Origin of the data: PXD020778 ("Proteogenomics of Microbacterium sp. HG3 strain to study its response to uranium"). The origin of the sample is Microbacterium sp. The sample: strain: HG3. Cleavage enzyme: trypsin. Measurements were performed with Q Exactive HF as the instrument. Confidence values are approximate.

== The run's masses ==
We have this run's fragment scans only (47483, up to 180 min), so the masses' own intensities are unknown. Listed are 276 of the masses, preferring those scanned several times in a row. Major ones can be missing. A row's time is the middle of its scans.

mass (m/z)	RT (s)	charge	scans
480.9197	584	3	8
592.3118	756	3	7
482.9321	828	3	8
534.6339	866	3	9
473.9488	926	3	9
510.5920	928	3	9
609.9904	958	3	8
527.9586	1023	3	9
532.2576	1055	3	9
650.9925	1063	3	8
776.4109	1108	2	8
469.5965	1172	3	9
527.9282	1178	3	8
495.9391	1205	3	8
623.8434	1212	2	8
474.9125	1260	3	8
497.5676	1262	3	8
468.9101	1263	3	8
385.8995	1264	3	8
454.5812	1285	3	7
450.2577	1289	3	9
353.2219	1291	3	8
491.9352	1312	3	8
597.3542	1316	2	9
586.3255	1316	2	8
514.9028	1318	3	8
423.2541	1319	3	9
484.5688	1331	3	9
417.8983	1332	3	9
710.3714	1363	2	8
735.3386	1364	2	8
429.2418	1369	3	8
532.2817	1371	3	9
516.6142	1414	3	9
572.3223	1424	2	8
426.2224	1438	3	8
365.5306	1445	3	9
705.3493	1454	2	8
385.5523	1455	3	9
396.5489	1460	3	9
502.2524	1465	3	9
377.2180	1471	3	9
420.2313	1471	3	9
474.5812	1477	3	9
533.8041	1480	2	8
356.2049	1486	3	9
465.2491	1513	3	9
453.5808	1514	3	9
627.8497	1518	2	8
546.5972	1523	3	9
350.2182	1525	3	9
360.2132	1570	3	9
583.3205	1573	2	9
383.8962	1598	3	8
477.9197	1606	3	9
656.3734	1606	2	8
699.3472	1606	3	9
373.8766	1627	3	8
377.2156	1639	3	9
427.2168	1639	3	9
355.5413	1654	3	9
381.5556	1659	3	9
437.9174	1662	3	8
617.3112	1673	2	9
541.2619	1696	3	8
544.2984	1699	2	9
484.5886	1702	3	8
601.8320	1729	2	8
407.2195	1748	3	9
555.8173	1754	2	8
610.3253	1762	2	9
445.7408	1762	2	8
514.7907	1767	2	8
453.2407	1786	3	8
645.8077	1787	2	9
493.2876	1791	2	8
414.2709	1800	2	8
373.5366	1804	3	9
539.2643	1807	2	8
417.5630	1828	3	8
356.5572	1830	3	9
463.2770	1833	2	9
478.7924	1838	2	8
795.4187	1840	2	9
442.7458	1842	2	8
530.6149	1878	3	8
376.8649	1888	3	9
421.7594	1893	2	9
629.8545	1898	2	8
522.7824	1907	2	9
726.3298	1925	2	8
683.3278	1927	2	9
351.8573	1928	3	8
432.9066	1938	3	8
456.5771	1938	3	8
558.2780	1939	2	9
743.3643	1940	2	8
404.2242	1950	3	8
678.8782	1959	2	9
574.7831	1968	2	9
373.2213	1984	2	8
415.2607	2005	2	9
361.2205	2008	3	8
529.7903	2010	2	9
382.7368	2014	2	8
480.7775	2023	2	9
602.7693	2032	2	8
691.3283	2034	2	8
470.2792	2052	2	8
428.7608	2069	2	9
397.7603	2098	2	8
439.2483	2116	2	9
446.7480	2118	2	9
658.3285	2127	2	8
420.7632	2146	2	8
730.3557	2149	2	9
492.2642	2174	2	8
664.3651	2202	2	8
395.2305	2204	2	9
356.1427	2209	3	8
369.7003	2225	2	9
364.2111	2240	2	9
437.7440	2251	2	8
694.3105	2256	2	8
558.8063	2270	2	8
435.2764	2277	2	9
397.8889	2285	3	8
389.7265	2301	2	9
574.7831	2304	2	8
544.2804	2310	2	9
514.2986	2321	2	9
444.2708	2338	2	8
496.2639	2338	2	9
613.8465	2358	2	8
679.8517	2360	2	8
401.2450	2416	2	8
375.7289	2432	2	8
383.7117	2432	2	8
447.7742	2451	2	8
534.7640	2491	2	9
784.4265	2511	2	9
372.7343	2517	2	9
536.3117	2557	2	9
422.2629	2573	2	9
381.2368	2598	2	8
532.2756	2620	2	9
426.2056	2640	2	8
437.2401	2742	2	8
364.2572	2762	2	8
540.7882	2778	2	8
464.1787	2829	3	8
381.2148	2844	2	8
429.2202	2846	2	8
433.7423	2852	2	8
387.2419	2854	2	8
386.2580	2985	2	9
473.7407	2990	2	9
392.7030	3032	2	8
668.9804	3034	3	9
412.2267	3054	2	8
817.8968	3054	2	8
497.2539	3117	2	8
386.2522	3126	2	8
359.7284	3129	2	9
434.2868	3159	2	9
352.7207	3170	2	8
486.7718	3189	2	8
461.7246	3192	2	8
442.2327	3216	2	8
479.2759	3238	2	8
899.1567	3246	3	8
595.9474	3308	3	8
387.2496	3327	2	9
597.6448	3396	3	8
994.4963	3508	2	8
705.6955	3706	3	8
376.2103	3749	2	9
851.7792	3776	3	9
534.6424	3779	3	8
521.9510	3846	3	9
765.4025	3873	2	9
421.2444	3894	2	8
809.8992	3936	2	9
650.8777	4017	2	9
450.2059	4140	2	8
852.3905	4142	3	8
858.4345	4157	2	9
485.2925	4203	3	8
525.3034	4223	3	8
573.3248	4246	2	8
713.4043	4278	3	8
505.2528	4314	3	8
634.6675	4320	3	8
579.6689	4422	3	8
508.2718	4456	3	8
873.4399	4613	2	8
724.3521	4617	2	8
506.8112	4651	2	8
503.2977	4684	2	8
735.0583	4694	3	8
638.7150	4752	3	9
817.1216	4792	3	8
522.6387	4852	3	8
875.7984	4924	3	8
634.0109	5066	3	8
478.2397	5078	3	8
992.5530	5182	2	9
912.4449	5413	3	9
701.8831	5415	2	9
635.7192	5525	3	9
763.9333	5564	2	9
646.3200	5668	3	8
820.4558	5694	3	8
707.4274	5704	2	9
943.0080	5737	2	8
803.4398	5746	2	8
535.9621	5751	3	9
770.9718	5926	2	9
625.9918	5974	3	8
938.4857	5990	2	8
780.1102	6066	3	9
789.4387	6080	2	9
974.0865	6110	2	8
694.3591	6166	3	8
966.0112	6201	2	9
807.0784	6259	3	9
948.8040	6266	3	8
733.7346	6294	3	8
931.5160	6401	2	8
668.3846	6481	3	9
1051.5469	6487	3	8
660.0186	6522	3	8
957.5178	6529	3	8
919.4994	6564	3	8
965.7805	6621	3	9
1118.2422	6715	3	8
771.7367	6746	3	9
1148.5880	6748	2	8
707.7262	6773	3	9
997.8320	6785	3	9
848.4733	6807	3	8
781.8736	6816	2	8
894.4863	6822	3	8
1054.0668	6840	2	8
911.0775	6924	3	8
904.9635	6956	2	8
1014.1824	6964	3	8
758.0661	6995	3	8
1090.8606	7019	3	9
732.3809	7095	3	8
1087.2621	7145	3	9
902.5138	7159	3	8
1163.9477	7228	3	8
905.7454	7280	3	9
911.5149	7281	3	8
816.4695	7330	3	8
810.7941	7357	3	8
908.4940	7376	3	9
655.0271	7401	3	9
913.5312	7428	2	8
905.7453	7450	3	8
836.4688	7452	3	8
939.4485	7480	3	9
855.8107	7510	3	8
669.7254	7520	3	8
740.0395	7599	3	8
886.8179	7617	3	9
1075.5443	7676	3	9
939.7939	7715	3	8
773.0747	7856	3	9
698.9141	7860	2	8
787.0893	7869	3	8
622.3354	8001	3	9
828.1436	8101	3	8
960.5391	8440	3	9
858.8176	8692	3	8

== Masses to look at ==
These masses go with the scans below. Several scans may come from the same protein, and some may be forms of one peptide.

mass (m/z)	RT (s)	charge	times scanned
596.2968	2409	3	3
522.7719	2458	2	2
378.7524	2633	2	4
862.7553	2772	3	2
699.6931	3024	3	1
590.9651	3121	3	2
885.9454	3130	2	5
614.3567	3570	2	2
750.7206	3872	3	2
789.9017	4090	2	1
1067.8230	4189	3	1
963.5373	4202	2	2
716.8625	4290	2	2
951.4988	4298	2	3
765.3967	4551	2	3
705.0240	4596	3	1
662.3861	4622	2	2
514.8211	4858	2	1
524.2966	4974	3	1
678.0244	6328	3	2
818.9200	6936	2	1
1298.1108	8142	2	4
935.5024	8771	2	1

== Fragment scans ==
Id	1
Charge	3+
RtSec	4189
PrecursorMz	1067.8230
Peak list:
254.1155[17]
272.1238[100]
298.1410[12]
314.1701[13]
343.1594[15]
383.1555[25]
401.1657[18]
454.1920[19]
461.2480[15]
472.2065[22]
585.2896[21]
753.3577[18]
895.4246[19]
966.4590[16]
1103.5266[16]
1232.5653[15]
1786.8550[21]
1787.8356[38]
Proposed peptides:
  EAAEALESIDDAEAPEGTAVEHAAAYESAQR (prob. 90%)
Ions assigned: 254.1155 -> b3-H2O; 272.1238 -> b3; 298.1410 -> EAP internal; 314.1701 -> EAL internal; 343.1594 -> AAEA internal; 383.1555 -> b4-H2O; 401.1657 -> b4; 454.1920 -> b5-H2O; 461.2480 -> y4; 472.2065 -> b5; 585.2896 -> b6; 753.3577 -> y6; 895.4246 -> y8; 966.4590 -> y9; 1103.5266 -> y10; 1232.5653 -> y11; 1786.8550 -> y17

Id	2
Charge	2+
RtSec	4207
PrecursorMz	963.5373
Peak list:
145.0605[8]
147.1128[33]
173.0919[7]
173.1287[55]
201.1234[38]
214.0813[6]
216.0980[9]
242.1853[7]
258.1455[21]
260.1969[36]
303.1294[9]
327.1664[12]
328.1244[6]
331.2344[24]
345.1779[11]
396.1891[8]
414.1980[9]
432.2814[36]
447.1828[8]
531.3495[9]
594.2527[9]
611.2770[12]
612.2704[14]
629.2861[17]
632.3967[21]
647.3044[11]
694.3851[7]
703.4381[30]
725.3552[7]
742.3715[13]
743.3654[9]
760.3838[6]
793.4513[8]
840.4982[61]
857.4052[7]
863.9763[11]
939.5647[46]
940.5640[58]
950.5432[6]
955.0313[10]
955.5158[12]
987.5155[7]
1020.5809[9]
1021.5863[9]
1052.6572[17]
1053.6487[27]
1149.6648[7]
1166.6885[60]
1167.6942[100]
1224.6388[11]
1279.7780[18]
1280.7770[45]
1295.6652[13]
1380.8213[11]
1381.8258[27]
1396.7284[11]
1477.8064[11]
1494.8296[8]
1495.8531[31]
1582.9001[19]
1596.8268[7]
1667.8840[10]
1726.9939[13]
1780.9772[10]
Proposed peptides:
  SLGSSNTINIVHATVTALK (prob. 99%)
Protein: Small ribosomal subunit protein uS5 (rpsE, A0A4Y4B1K9, Microbacterium maritypicum)
Ions assigned: 145.0605 -> GS internal; 147.1128 -> y1; 173.0919 -> AT internal; 173.1287 -> a2; 201.1234 -> b2; 216.0980 -> NT internal; 242.1853 -> y2-H2O; 258.1455 -> b3; 260.1969 -> y2; 303.1294 -> SNT internal; 327.1664 -> b4-H2O; 331.2344 -> y3; 345.1779 -> b4; 414.1980 -> b5-H2O; 432.2814 -> y4; 531.3495 -> y5; 629.2861 -> b7-H2O; 632.3967 -> y6; 647.3044 -> b7; 703.4381 -> y7; 742.3715 -> b8-H2O; 743.3654 -> b8-NH3; 760.3838 -> b8; 840.4982 -> y8; 857.4052 -> b9-NH3; 939.5647 -> y9; 955.0313 -> parent-NH3²⁺; 987.5155 -> b10; 1052.6572 -> y10; 1149.6648 -> y11-NH3; 1166.6885 -> y11; 1279.7780 -> y12; 1380.8213 -> y13

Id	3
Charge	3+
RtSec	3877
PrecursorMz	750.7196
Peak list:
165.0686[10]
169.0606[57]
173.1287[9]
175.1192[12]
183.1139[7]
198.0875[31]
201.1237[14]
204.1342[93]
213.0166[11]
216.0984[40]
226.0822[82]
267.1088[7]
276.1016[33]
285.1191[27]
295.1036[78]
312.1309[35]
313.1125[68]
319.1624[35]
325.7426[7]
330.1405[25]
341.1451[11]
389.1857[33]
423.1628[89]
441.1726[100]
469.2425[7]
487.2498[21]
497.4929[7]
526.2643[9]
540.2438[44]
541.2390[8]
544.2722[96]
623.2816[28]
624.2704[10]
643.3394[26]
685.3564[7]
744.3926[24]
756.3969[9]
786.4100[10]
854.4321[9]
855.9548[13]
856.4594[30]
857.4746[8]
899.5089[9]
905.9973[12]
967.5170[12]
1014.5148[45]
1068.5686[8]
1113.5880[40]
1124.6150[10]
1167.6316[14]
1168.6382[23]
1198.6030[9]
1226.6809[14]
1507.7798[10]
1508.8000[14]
Proposed peptides:
  AN[-17.0265]GSQVTVGVRPEDITVGPADGK (prob. 70%)
Ions assigned: 169.0606 -> b2; 173.1287 -> VT-CO internal; 183.1139 -> VT-H2O internal; 198.0875 -> a3; 201.1237 -> VT internal; 204.1342 -> y2; 216.0984 -> SQ internal; 226.0822 -> b3; 285.1191 -> a4; 295.1036 -> b4-H2O; 313.1125 -> b4; 319.1624 -> y3; 341.1451 -> GPAD internal; 423.1628 -> b5-H2O; 441.1726 -> b5; 469.2425 -> y5-H2O; 487.2498 -> y5; 526.2643 -> y6-H2O; 540.2438 -> b6; 544.2722 -> y6; 623.2816 -> b7-H2O; 624.2704 -> b7-NH3; 643.3394 -> y7; 744.3926 -> y8; 855.9548 -> y17²⁺; 857.4746 -> y9; 1198.6030 -> y12

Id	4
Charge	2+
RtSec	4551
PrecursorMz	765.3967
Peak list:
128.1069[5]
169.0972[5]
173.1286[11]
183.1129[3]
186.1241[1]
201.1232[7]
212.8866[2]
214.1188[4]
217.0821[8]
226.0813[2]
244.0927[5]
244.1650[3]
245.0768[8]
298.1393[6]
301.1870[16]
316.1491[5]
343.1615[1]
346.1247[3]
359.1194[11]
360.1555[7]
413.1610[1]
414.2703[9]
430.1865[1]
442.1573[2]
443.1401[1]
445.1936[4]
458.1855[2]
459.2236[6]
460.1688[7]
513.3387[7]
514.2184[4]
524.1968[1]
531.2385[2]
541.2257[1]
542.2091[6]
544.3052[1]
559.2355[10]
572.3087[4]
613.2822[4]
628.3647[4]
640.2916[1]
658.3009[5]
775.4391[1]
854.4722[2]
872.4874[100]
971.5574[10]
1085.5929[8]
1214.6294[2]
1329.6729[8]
Proposed peptides:
  VTDENVPFDVLGPK (prob. 99%)
Protein: Transglycosylase domain-containing protein (PWF71_13060, A0AAJ5V9S9, Microbacterium maritypicum)
Ions assigned: 173.1286 -> a2; 183.1129 -> b2-H2O; 186.1241 -> NV-CO internal; 201.1232 -> b2; 214.1188 -> NV internal; 217.0821 -> TD internal; 226.0813 -> EN-H2O internal; 244.0927 -> EN internal; 244.1650 -> y2; 245.0768 -> DE internal; 298.1393 -> b3-H2O; 301.1870 -> y3; 316.1491 -> b3; 343.1615 -> ENV internal; 346.1247 -> TDE internal; 359.1194 -> DEN internal; 360.1555 -> PFD internal; 414.2703 -> y4; 445.1936 -> b4; 458.1855 -> DENV internal; 459.2236 -> VPFD internal; 460.1688 -> TDEN internal; 513.3387 -> y5; 531.2385 -> a5; 541.2257 -> b5-H2O; 542.2091 -> b5-NH3; 559.2355 -> b5; 572.3087 -> PFDVL internal; 628.3647 -> y6; 640.2916 -> b6-H2O; 658.3009 -> b6; 775.4391 -> y7; 854.4722 -> y8-H2O; 872.4874 -> y8; 971.5574 -> y9; 1085.5929 -> y10; 1214.6294 -> y11; 1329.6729 -> y12

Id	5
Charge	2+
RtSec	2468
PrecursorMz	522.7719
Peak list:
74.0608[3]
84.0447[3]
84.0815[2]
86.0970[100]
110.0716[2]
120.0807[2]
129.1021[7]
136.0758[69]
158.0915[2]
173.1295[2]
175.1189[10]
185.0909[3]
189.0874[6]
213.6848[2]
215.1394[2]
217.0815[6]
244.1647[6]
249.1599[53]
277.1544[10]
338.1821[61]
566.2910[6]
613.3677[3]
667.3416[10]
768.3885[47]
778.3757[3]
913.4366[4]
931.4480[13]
Proposed peptides:
  IYTTLDYR (prob. 99%)
Protein: Transglycosylase domain-containing protein (PWF71_13060, A0AAJ5V9S9, Microbacterium maritypicum)
Ions assigned: 74.0608 -> Imm-T; 86.0970 -> Imm-L/I; 136.0758 -> Imm-Y; 158.0915 -> y1-NH3; 175.1189 -> y1; 215.1394 -> TL internal; 249.1599 -> a2; 277.1544 -> b2; 338.1821 -> y2; 566.2910 -> y4; 667.3416 -> y5; 768.3885 -> y6; 913.4366 -> y7-H2O; 931.4480 -> y7

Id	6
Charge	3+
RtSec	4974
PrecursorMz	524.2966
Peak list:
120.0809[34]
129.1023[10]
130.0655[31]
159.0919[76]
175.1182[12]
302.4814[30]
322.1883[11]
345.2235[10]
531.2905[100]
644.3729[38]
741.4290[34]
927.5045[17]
Proposed peptides:
  FPKPSLAWLGEVAR (prob. 90%)
Ions assigned: 120.0809 -> Imm-F; 159.0919 -> Imm-W; 175.1182 -> y1; 345.2235 -> y3; 531.2905 -> y5; 644.3729 -> y6; 741.4290 -> b7; 927.5045 -> b8

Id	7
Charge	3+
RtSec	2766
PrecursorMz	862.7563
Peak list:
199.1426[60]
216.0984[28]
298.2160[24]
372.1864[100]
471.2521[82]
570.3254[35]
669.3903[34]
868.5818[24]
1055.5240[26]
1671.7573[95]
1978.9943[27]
Proposed peptides:
  VGSQVVVVM[+15.9949]PPSDGYGASEGHELQK (prob. 90%)
Ions assigned: 199.1426 -> VV internal; 216.0984 -> SQ internal; 372.1864 -> b4; 471.2521 -> b5; 570.3254 -> b6; 669.3903 -> b7; 1055.5240 -> y10; 1671.7573 -> y16

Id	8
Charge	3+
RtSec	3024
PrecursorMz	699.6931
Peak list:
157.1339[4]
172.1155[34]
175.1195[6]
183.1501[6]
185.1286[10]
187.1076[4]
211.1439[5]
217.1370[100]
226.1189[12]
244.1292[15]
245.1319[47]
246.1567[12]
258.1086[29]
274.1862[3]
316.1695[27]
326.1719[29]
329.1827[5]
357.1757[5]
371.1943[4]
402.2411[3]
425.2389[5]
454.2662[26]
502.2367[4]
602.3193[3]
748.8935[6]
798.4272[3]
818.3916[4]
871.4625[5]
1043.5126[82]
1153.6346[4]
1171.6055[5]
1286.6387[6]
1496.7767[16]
Proposed peptides:
  MLAADVPLDKPQSEAELNR (prob. 99%)
Ions assigned: 157.1339 -> LA-CO internal; 175.1195 -> y1; 183.1501 -> PL-CO internal; 185.1286 -> LA internal; 211.1439 -> PL internal; 217.1370 -> a2; 226.1189 -> PQ internal; 244.1292 -> DK internal; 245.1319 -> b2; 258.1086 -> AAD internal; 316.1695 -> b3; 326.1719 -> PLD internal; 357.1757 -> ELN internal; 371.1943 -> LAAD internal; 402.2411 -> y3; 425.2389 -> DVPL internal; 454.2662 -> PLDK internal; 502.2367 -> b5; 602.3193 -> y5; 748.8935 -> y13²⁺; 798.4272 -> y14²⁺; 818.3916 -> y7; 1043.5126 -> y9; 1171.6055 -> y10; 1286.6387 -> y11; 1496.7767 -> y13

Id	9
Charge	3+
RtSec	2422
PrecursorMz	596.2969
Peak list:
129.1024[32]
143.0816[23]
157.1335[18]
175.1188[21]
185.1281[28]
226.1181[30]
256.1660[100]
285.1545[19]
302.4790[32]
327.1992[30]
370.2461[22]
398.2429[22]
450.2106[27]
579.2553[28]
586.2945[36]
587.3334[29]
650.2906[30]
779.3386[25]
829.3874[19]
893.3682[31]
Proposed peptides:
  AAIAALTGPQNEAEQM[+15.9949]R (prob. 99%)
Ions assigned: 143.0816 -> b2; 157.1335 -> AI-CO internal; 175.1188 -> y1; 185.1281 -> AI internal; 226.1181 -> PQ internal; 256.1660 -> b3; 327.1992 -> b4; 370.2461 -> a5; 398.2429 -> b5; 450.2106 -> y3; 579.2553 -> y4; 586.2945 -> y5-CH4SO; 650.2906 -> y5; 779.3386 -> y6; 893.3682 -> y7

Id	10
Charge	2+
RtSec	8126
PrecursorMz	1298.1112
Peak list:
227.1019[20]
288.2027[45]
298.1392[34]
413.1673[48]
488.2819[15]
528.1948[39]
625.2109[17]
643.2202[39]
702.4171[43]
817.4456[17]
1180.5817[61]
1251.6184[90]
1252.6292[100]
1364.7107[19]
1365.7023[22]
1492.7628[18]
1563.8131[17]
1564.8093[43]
Proposed peptides:
  ELPEADDDFAQIASEFDTIAELR (prob. 90%)
Protein: Trigger factor (tig, A0AAD3X5Z6, Microbacterium maritypicum)
Ions assigned: 227.1019 -> PE internal; 288.2027 -> y2; 298.1392 -> PEA internal; 413.1673 -> PEAD internal; 488.2819 -> y4; 528.1948 -> PEADD internal; 643.2202 -> PEADDD internal; 702.4171 -> y6; 817.4456 -> y7; 1180.5817 -> y10; 1251.6184 -> y11; 1252.6292 -> y11 13C; 1364.7107 -> y12; 1365.7023 -> y12 13C; 1492.7628 -> y13; 1563.8131 -> y14

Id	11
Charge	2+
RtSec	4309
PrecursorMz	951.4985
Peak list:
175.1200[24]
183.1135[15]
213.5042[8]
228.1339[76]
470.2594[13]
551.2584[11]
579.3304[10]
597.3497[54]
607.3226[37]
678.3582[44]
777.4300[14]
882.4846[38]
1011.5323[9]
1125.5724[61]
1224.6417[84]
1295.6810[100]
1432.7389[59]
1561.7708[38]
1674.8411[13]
Proposed peptides:
  GAVIEHAVNEGLDKFFR (prob. 99%)
Protein: Trigger factor (tig, A0AAD3X5Z6, Microbacterium maritypicum)
Ions assigned: 175.1200 -> y1; 228.1339 -> b3; 470.2594 -> b5; 579.3304 -> a6; 597.3497 -> y4; 607.3226 -> b6; 678.3582 -> b7; 777.4300 -> b8; 882.4846 -> y7; 1011.5323 -> y8; 1125.5724 -> y9; 1224.6417 -> y10; 1295.6810 -> y11; 1432.7389 -> y12; 1561.7708 -> y13; 1674.8411 -> y14

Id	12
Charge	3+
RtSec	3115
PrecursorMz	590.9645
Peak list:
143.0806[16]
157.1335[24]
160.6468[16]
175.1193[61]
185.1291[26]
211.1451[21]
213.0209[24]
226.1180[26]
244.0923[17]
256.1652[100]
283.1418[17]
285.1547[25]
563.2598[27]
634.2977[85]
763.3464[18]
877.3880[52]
Against scan 9, this peptide measures about 16.00 Da lighter. Recurring here: scan 9's b2, b3 and y1. Moved by the same mass: that scan's y4 to 563.2598, y5 to 634.2977, y6 to 763.3464, y7 to 877.3880.
Proposed peptides:
  AAIAALTGPQNEAEQMR (prob. 90%)
Ions assigned: 143.0806 -> b2; 157.1335 -> AI-CO internal; 175.1193 -> y1; 185.1291 -> AI internal; 226.1180 -> PQ internal; 244.0923 -> NE internal; 256.1652 -> b3; 283.1418 -> GPQ internal; 563.2598 -> y4; 634.2977 -> y5; 763.3464 -> y6; 877.3880 -> y7

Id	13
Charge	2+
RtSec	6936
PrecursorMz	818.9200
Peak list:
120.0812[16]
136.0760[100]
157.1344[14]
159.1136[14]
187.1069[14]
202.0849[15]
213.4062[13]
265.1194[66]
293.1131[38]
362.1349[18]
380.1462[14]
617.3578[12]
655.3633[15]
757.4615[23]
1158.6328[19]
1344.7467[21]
Proposed peptides:
  YESVEELVALIEDK (prob. 90%)
Ions assigned: 136.0760 -> Imm-Y; 159.1136 -> SV-CO internal; 187.1069 -> SV internal; 265.1194 -> a2; 293.1131 -> b2; 362.1349 -> b3-H2O; 380.1462 -> b3; 617.3578 -> y5; 1158.6328 -> y10; 1344.7467 -> y12

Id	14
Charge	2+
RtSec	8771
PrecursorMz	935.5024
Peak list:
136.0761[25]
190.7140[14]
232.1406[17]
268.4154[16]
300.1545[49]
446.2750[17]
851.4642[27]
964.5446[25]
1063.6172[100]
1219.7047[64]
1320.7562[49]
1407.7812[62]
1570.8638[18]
Proposed peptides:
  ADLYSTGVVLYELLTGR (prob. 99%)
Protein: non-specific serine/threonine protein kinase (MLI01_01260, A0A4Y4B0H0, Microbacterium maritypicum)
Ions assigned: 136.0761 -> Imm-Y; 232.1406 -> y2; 300.1545 -> b3; 446.2750 -> y4; 851.4642 -> y7; 964.5446 -> y8; 1063.6172 -> y9; 1219.7047 -> y11; 1320.7562 -> y12; 1407.7812 -> y13; 1570.8638 -> y14

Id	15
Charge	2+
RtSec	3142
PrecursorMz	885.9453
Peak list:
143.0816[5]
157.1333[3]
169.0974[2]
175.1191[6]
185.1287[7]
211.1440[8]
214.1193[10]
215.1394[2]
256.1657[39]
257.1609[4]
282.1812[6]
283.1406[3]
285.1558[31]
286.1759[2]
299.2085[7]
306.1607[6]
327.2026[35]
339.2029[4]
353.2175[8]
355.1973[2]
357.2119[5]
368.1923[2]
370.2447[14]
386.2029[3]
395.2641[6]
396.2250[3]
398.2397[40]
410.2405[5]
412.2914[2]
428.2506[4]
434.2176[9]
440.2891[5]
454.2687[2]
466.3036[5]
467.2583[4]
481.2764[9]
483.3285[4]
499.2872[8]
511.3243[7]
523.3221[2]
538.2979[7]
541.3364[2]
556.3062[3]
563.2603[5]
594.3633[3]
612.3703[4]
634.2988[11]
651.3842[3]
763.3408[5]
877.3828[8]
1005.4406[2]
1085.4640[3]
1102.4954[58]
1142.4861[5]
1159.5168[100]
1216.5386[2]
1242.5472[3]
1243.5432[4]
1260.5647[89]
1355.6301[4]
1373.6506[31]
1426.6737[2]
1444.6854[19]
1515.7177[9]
The same neutral mass as scan 12, in a different charge state and at about the same time. Recurring here: scan 12's b2, b3, y1, y4, y5, y6 and y7.
Proposed peptides:
  AAIAALTGPQNEAEQMR (prob. 99%)
Ions assigned: 143.0816 -> b2; 157.1333 -> AI-CO internal; 175.1191 -> y1; 185.1287 -> AI internal; 215.1394 -> LT internal; 256.1657 -> b3; 283.1406 -> GPQ internal; 286.1759 -> ALT internal; 299.2085 -> a4; 306.1607 -> y2; 327.2026 -> b4; 357.2119 -> AALT internal; 370.2447 -> a5; 398.2397 -> b5; 434.2176 -> y3; 483.3285 -> a6; 511.3243 -> b6; 563.2603 -> y4; 594.3633 -> b7-H2O; 612.3703 -> b7; 634.2988 -> y5; 651.3842 -> b8-H2O; 763.3408 -> y6; 877.3828 -> y7; 1005.4406 -> y8; 1085.4640 -> y9-NH3; 1102.4954 -> y9; 1142.4861 -> y10-NH3; 1159.5168 -> y10; 1242.5472 -> y11-H2O; 1243.5432 -> y11-NH3; 1260.5647 -> y11; 1355.6301 -> y12-H2O; 1373.6506 -> y12; 1426.6737 -> y13-H2O; 1444.6854 -> y13; 1515.7177 -> y14

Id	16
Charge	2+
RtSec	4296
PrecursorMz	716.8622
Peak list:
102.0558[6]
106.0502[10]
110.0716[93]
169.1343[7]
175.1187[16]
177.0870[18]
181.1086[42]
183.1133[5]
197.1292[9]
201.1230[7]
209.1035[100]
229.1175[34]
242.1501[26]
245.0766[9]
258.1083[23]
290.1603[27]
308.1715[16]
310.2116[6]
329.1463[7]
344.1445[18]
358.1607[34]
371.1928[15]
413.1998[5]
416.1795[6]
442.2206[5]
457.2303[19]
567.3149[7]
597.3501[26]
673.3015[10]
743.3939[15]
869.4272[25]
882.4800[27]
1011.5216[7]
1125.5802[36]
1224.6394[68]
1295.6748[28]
Against scan 11, the neutral mass is about 469.27 Da lighter. Shared peaks include that scan's y1, y4, y7, y8, y10 and y11.
Proposed peptides:
  HAVNEGLDKFFR (prob. 90%)
Protein: Trigger factor (tig, A0AAD3X5Z6, Microbacterium maritypicum)
Ions assigned: 102.0558 -> Imm-E; 110.0716 -> Imm-H; 175.1187 -> y1; 181.1086 -> a2; 201.1230 -> LD-CO internal; 209.1035 -> b2; 229.1175 -> LD internal; 290.1603 -> b3-H2O; 308.1715 -> b3; 597.3501 -> y4; 882.4800 -> y7; 1011.5216 -> y8; 1224.6394 -> y10; 1295.6748 -> y11

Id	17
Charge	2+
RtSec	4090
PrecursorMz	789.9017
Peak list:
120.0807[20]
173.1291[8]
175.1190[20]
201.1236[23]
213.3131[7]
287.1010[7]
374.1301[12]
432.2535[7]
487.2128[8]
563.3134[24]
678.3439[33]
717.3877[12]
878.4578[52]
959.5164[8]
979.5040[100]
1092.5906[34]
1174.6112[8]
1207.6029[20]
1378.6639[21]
Proposed peptides:
  LSGNDLTSLDSTLSR (prob. 99%)
Protein: AAA family ATPase (NMQ05_09970, A0ACD4B231, Microbacterium maritypicum)
Ions assigned: 173.1291 -> a2; 175.1190 -> y1; 201.1236 -> b2; 287.1010 -> GND internal; 374.1301 -> SGND internal; 487.2128 -> b5; 563.3134 -> y5; 678.3439 -> y6; 878.4578 -> y8; 979.5040 -> y9; 1092.5906 -> y10; 1207.6029 -> y11

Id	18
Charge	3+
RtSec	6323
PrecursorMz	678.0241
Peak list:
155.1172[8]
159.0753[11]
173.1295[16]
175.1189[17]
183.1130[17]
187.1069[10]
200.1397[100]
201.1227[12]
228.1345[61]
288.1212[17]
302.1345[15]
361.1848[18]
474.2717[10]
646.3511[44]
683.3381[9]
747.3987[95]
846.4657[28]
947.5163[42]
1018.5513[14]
Proposed peptides:
  NLSAEVSVDVATVTTALGER (prob. 90%)
Ions assigned: 159.0753 -> SA internal; 173.1295 -> LS-CO internal; 175.1189 -> y1; 183.1130 -> LS-H2O internal; 187.1069 -> VS internal; 200.1397 -> a2; 201.1227 -> LS internal; 228.1345 -> b2; 288.1212 -> SAE internal; 302.1345 -> SVD internal; 361.1848 -> y3; 474.2717 -> y4; 646.3511 -> y6; 683.3381 -> b7-H2O; 747.3987 -> y7; 846.4657 -> y8; 947.5163 -> y9; 1018.5513 -> y10

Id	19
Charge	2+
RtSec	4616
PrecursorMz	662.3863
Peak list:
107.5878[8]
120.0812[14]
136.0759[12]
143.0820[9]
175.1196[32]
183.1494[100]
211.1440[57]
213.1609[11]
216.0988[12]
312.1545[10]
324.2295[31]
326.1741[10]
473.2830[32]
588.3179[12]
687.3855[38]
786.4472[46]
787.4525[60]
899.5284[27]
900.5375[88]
Proposed peptides:
  VDPILVVDAVQR (prob. 99%)
Protein: ABC transporter domain-containing protein (MLI01_23830, A0A4Y4B6U4, Microbacterium maritypicum)
Ions assigned: 175.1196 -> y1; 312.1545 -> b3; 324.2295 -> PIL internal; 326.1741 -> DPI internal; 473.2830 -> y4; 588.3179 -> y5; 687.3855 -> y6; 786.4472 -> y7; 899.5284 -> y8

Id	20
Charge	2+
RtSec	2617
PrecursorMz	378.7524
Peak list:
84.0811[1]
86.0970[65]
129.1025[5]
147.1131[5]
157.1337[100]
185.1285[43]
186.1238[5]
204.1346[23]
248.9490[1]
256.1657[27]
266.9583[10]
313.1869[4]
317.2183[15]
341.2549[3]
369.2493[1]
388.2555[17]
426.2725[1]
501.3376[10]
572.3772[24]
Proposed peptides:
  ALAIALGK (prob. 99%)
Protein: Trigger factor (tig, A0AAD3X5Z6, Microbacterium maritypicum)
Ions assigned: 84.0811 -> Imm-K-NH3; 86.0970 -> Imm-L/I; 129.1025 -> y1-H2O; 147.1131 -> y1; 157.1337 -> a2; 185.1285 -> b2; 186.1238 -> y2-H2O; 204.1346 -> y2; 256.1657 -> b3; 317.2183 -> y3; 341.2549 -> a4; 369.2493 -> b4; 388.2555 -> y4; 501.3376 -> y5; 572.3772 -> y6

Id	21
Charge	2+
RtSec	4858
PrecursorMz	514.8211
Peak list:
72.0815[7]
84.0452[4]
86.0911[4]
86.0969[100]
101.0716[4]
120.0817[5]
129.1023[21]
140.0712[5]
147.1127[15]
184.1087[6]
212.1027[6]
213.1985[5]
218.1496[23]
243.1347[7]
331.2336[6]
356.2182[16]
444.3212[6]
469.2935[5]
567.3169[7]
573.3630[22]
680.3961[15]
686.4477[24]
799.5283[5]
Proposed peptides:
  QTILELIAK (prob. 99%)
Protein: Putative glyoxalase/bleomycin resistance protein (MLI01_08970, A0A4Y4B5N5, Microbacterium maritypicum)
Ions assigned: 84.0452 -> Imm-E-H2O; 86.0969 -> Imm-L/I; 101.0716 -> a1; 129.1023 -> y1-H2O; 147.1127 -> y1; 212.1027 -> b2-H2O; 218.1496 -> y2; 243.1347 -> LE internal; 331.2336 -> y3; 356.2182 -> ILE internal; 444.3212 -> y4; 567.3169 -> b5-H2O; 573.3630 -> y5; 680.3961 -> b6-H2O; 686.4477 -> y6; 799.5283 -> y7

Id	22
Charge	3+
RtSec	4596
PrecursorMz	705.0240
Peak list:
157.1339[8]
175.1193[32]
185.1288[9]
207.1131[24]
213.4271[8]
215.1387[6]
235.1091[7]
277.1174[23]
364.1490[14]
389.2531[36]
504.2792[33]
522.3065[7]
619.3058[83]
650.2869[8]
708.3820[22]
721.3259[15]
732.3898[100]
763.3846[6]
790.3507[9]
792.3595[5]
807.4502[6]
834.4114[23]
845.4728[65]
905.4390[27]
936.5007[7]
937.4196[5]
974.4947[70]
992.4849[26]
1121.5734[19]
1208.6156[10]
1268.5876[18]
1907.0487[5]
Proposed peptides:
  IAPHAGTDAASFELLDDTLR (prob. 99%)
Ions assigned: 157.1339 -> a2; 175.1193 -> y1; 185.1288 -> b2; 207.1131 -> SF-CO internal; 215.1387 -> TL internal; 235.1091 -> SF internal; 277.1174 -> FE internal; 364.1490 -> SFE internal; 389.2531 -> y3; 504.2792 -> y4; 619.3058 -> y5; 732.3898 -> y6; 834.4114 -> b9; 845.4728 -> y7; 905.4390 -> b10; 992.4849 -> b11; 1121.5734 -> y9; 1208.6156 -> y10; 1268.5876 -> b13

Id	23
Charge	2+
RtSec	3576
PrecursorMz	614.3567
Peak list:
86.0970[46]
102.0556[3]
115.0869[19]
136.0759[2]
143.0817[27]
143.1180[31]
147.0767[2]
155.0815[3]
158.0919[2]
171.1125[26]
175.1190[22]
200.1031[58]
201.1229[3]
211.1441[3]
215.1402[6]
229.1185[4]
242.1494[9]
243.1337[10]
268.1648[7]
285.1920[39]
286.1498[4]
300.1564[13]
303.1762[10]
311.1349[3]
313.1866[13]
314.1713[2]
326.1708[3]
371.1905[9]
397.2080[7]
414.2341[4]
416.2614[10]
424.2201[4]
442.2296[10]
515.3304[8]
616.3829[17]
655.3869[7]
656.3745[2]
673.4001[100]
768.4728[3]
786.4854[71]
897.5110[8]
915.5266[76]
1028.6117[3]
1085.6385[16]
Proposed peptides:
  AAGLELGTVIQR (prob. 99%)
Protein: non-specific serine/threonine protein kinase (MLI01_01260, A0A4Y4B0H0, Microbacterium maritypicum)
Ions assigned: 86.0970 -> Imm-L/I; 102.0556 -> Imm-E; 115.0869 -> a2; 143.0817 -> b2; 143.1180 -> GL-CO internal; 158.0919 -> y1-NH3; 171.1125 -> GL internal; 175.1190 -> y1; 200.1031 -> b3; 201.1229 -> TV internal; 215.1402 -> LE-CO internal; 242.1494 -> IQ internal; 243.1337 -> LE internal; 285.1920 -> a4; 286.1498 -> y2-NH3; 300.1564 -> GLE internal; 303.1762 -> y2; 313.1866 -> b4; 371.1905 -> AGLE internal; 414.2341 -> a5; 416.2614 -> y3; 424.2201 -> b5-H2O; 442.2296 -> b5; 515.3304 -> y4; 616.3829 -> y5; 655.3869 -> y6-H2O; 656.3745 -> y6-NH3; 673.4001 -> y6; 768.4728 -> y7-H2O; 786.4854 -> y7; 897.5110 -> y8-H2O; 915.5266 -> y8; 1028.6117 -> y9; 1085.6385 -> y10

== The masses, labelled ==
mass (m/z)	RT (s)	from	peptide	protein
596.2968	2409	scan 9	AAIAALTGPQNEAEQM[+15.9949]R	-
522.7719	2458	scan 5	IYTTLDYR	Transglycosylase domain-containing protein (A0AAJ5V9S9)
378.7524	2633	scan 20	ALAIALGK	tig
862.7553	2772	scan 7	VGSQVVVVM[+15.9949]PPSDGYGASEGHELQK	-
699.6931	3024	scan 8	MLAADVPLDKPQSEAELNR	-
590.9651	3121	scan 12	AAIAALTGPQNEAEQMR	-
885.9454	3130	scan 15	AAIAALTGPQNEAEQMR	-
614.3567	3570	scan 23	AAGLELGTVIQR	non-specific serine/threonine protein kinase (A0A4Y4B0H0)
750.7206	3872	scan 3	AN[-17.0265]GSQVTVGVRPEDITVGPADGK (uncertain)	-
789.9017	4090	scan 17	LSGNDLTSLDSTLSR	AAA family ATPase (A0ACD4B231)
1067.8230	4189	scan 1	EAAEALESIDDAEAPEGTAVEHAAAYESAQR	-
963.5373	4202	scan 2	SLGSSNTINIVHATVTALK	rpsE
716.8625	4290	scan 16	HAVNEGLDKFFR	tig
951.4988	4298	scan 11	GAVIEHAVNEGLDKFFR	tig
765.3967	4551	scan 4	VTDENVPFDVLGPK	Transglycosylase domain-containing protein (A0AAJ5V9S9)
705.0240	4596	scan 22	IAPHAGTDAASFELLDDTLR	-
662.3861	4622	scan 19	VDPILVVDAVQR	ABC transporter domain-containing protein (A0A4Y4B6U4)
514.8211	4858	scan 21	QTILELIAK	Putative glyoxalase/bleomycin resistance protein (A0A4Y4B5N5)
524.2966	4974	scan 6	FPKPSLAWLGEVAR	-
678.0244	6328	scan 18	NLSAEVSVDVATVTTALGER	-
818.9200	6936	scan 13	YESVEELVALIEDK	-
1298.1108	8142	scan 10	ELPEADDDFAQIASEFDTIAELR	tig
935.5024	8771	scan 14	ADLYSTGVVLYELLTGR	non-specific serine/threonine protein kinase (A0A4Y4B0H0)

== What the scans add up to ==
- Scans 4 and 5: 2 peptides of Transglycosylase domain-containing protein (PWF71_13060, A0AAJ5V9S9, Microbacterium maritypicum). These scans cover residues 369-376 and 551-564 of its 854 residues.
- Scans 10, 11, 16 and 20: 4 peptides of Trigger factor (tig, A0AAD3X5Z6, Microbacterium maritypicum). These scans cover residues 62-78, 244-266 and 399-406 of its 489 residues.
- Scans 14 and 23: 2 peptides of non-specific serine/threonine protein kinase (MLI01_01260, A0A4Y4B0H0, Microbacterium maritypicum). These scans cover residues 200-216 and 452-463 of its 562 residues.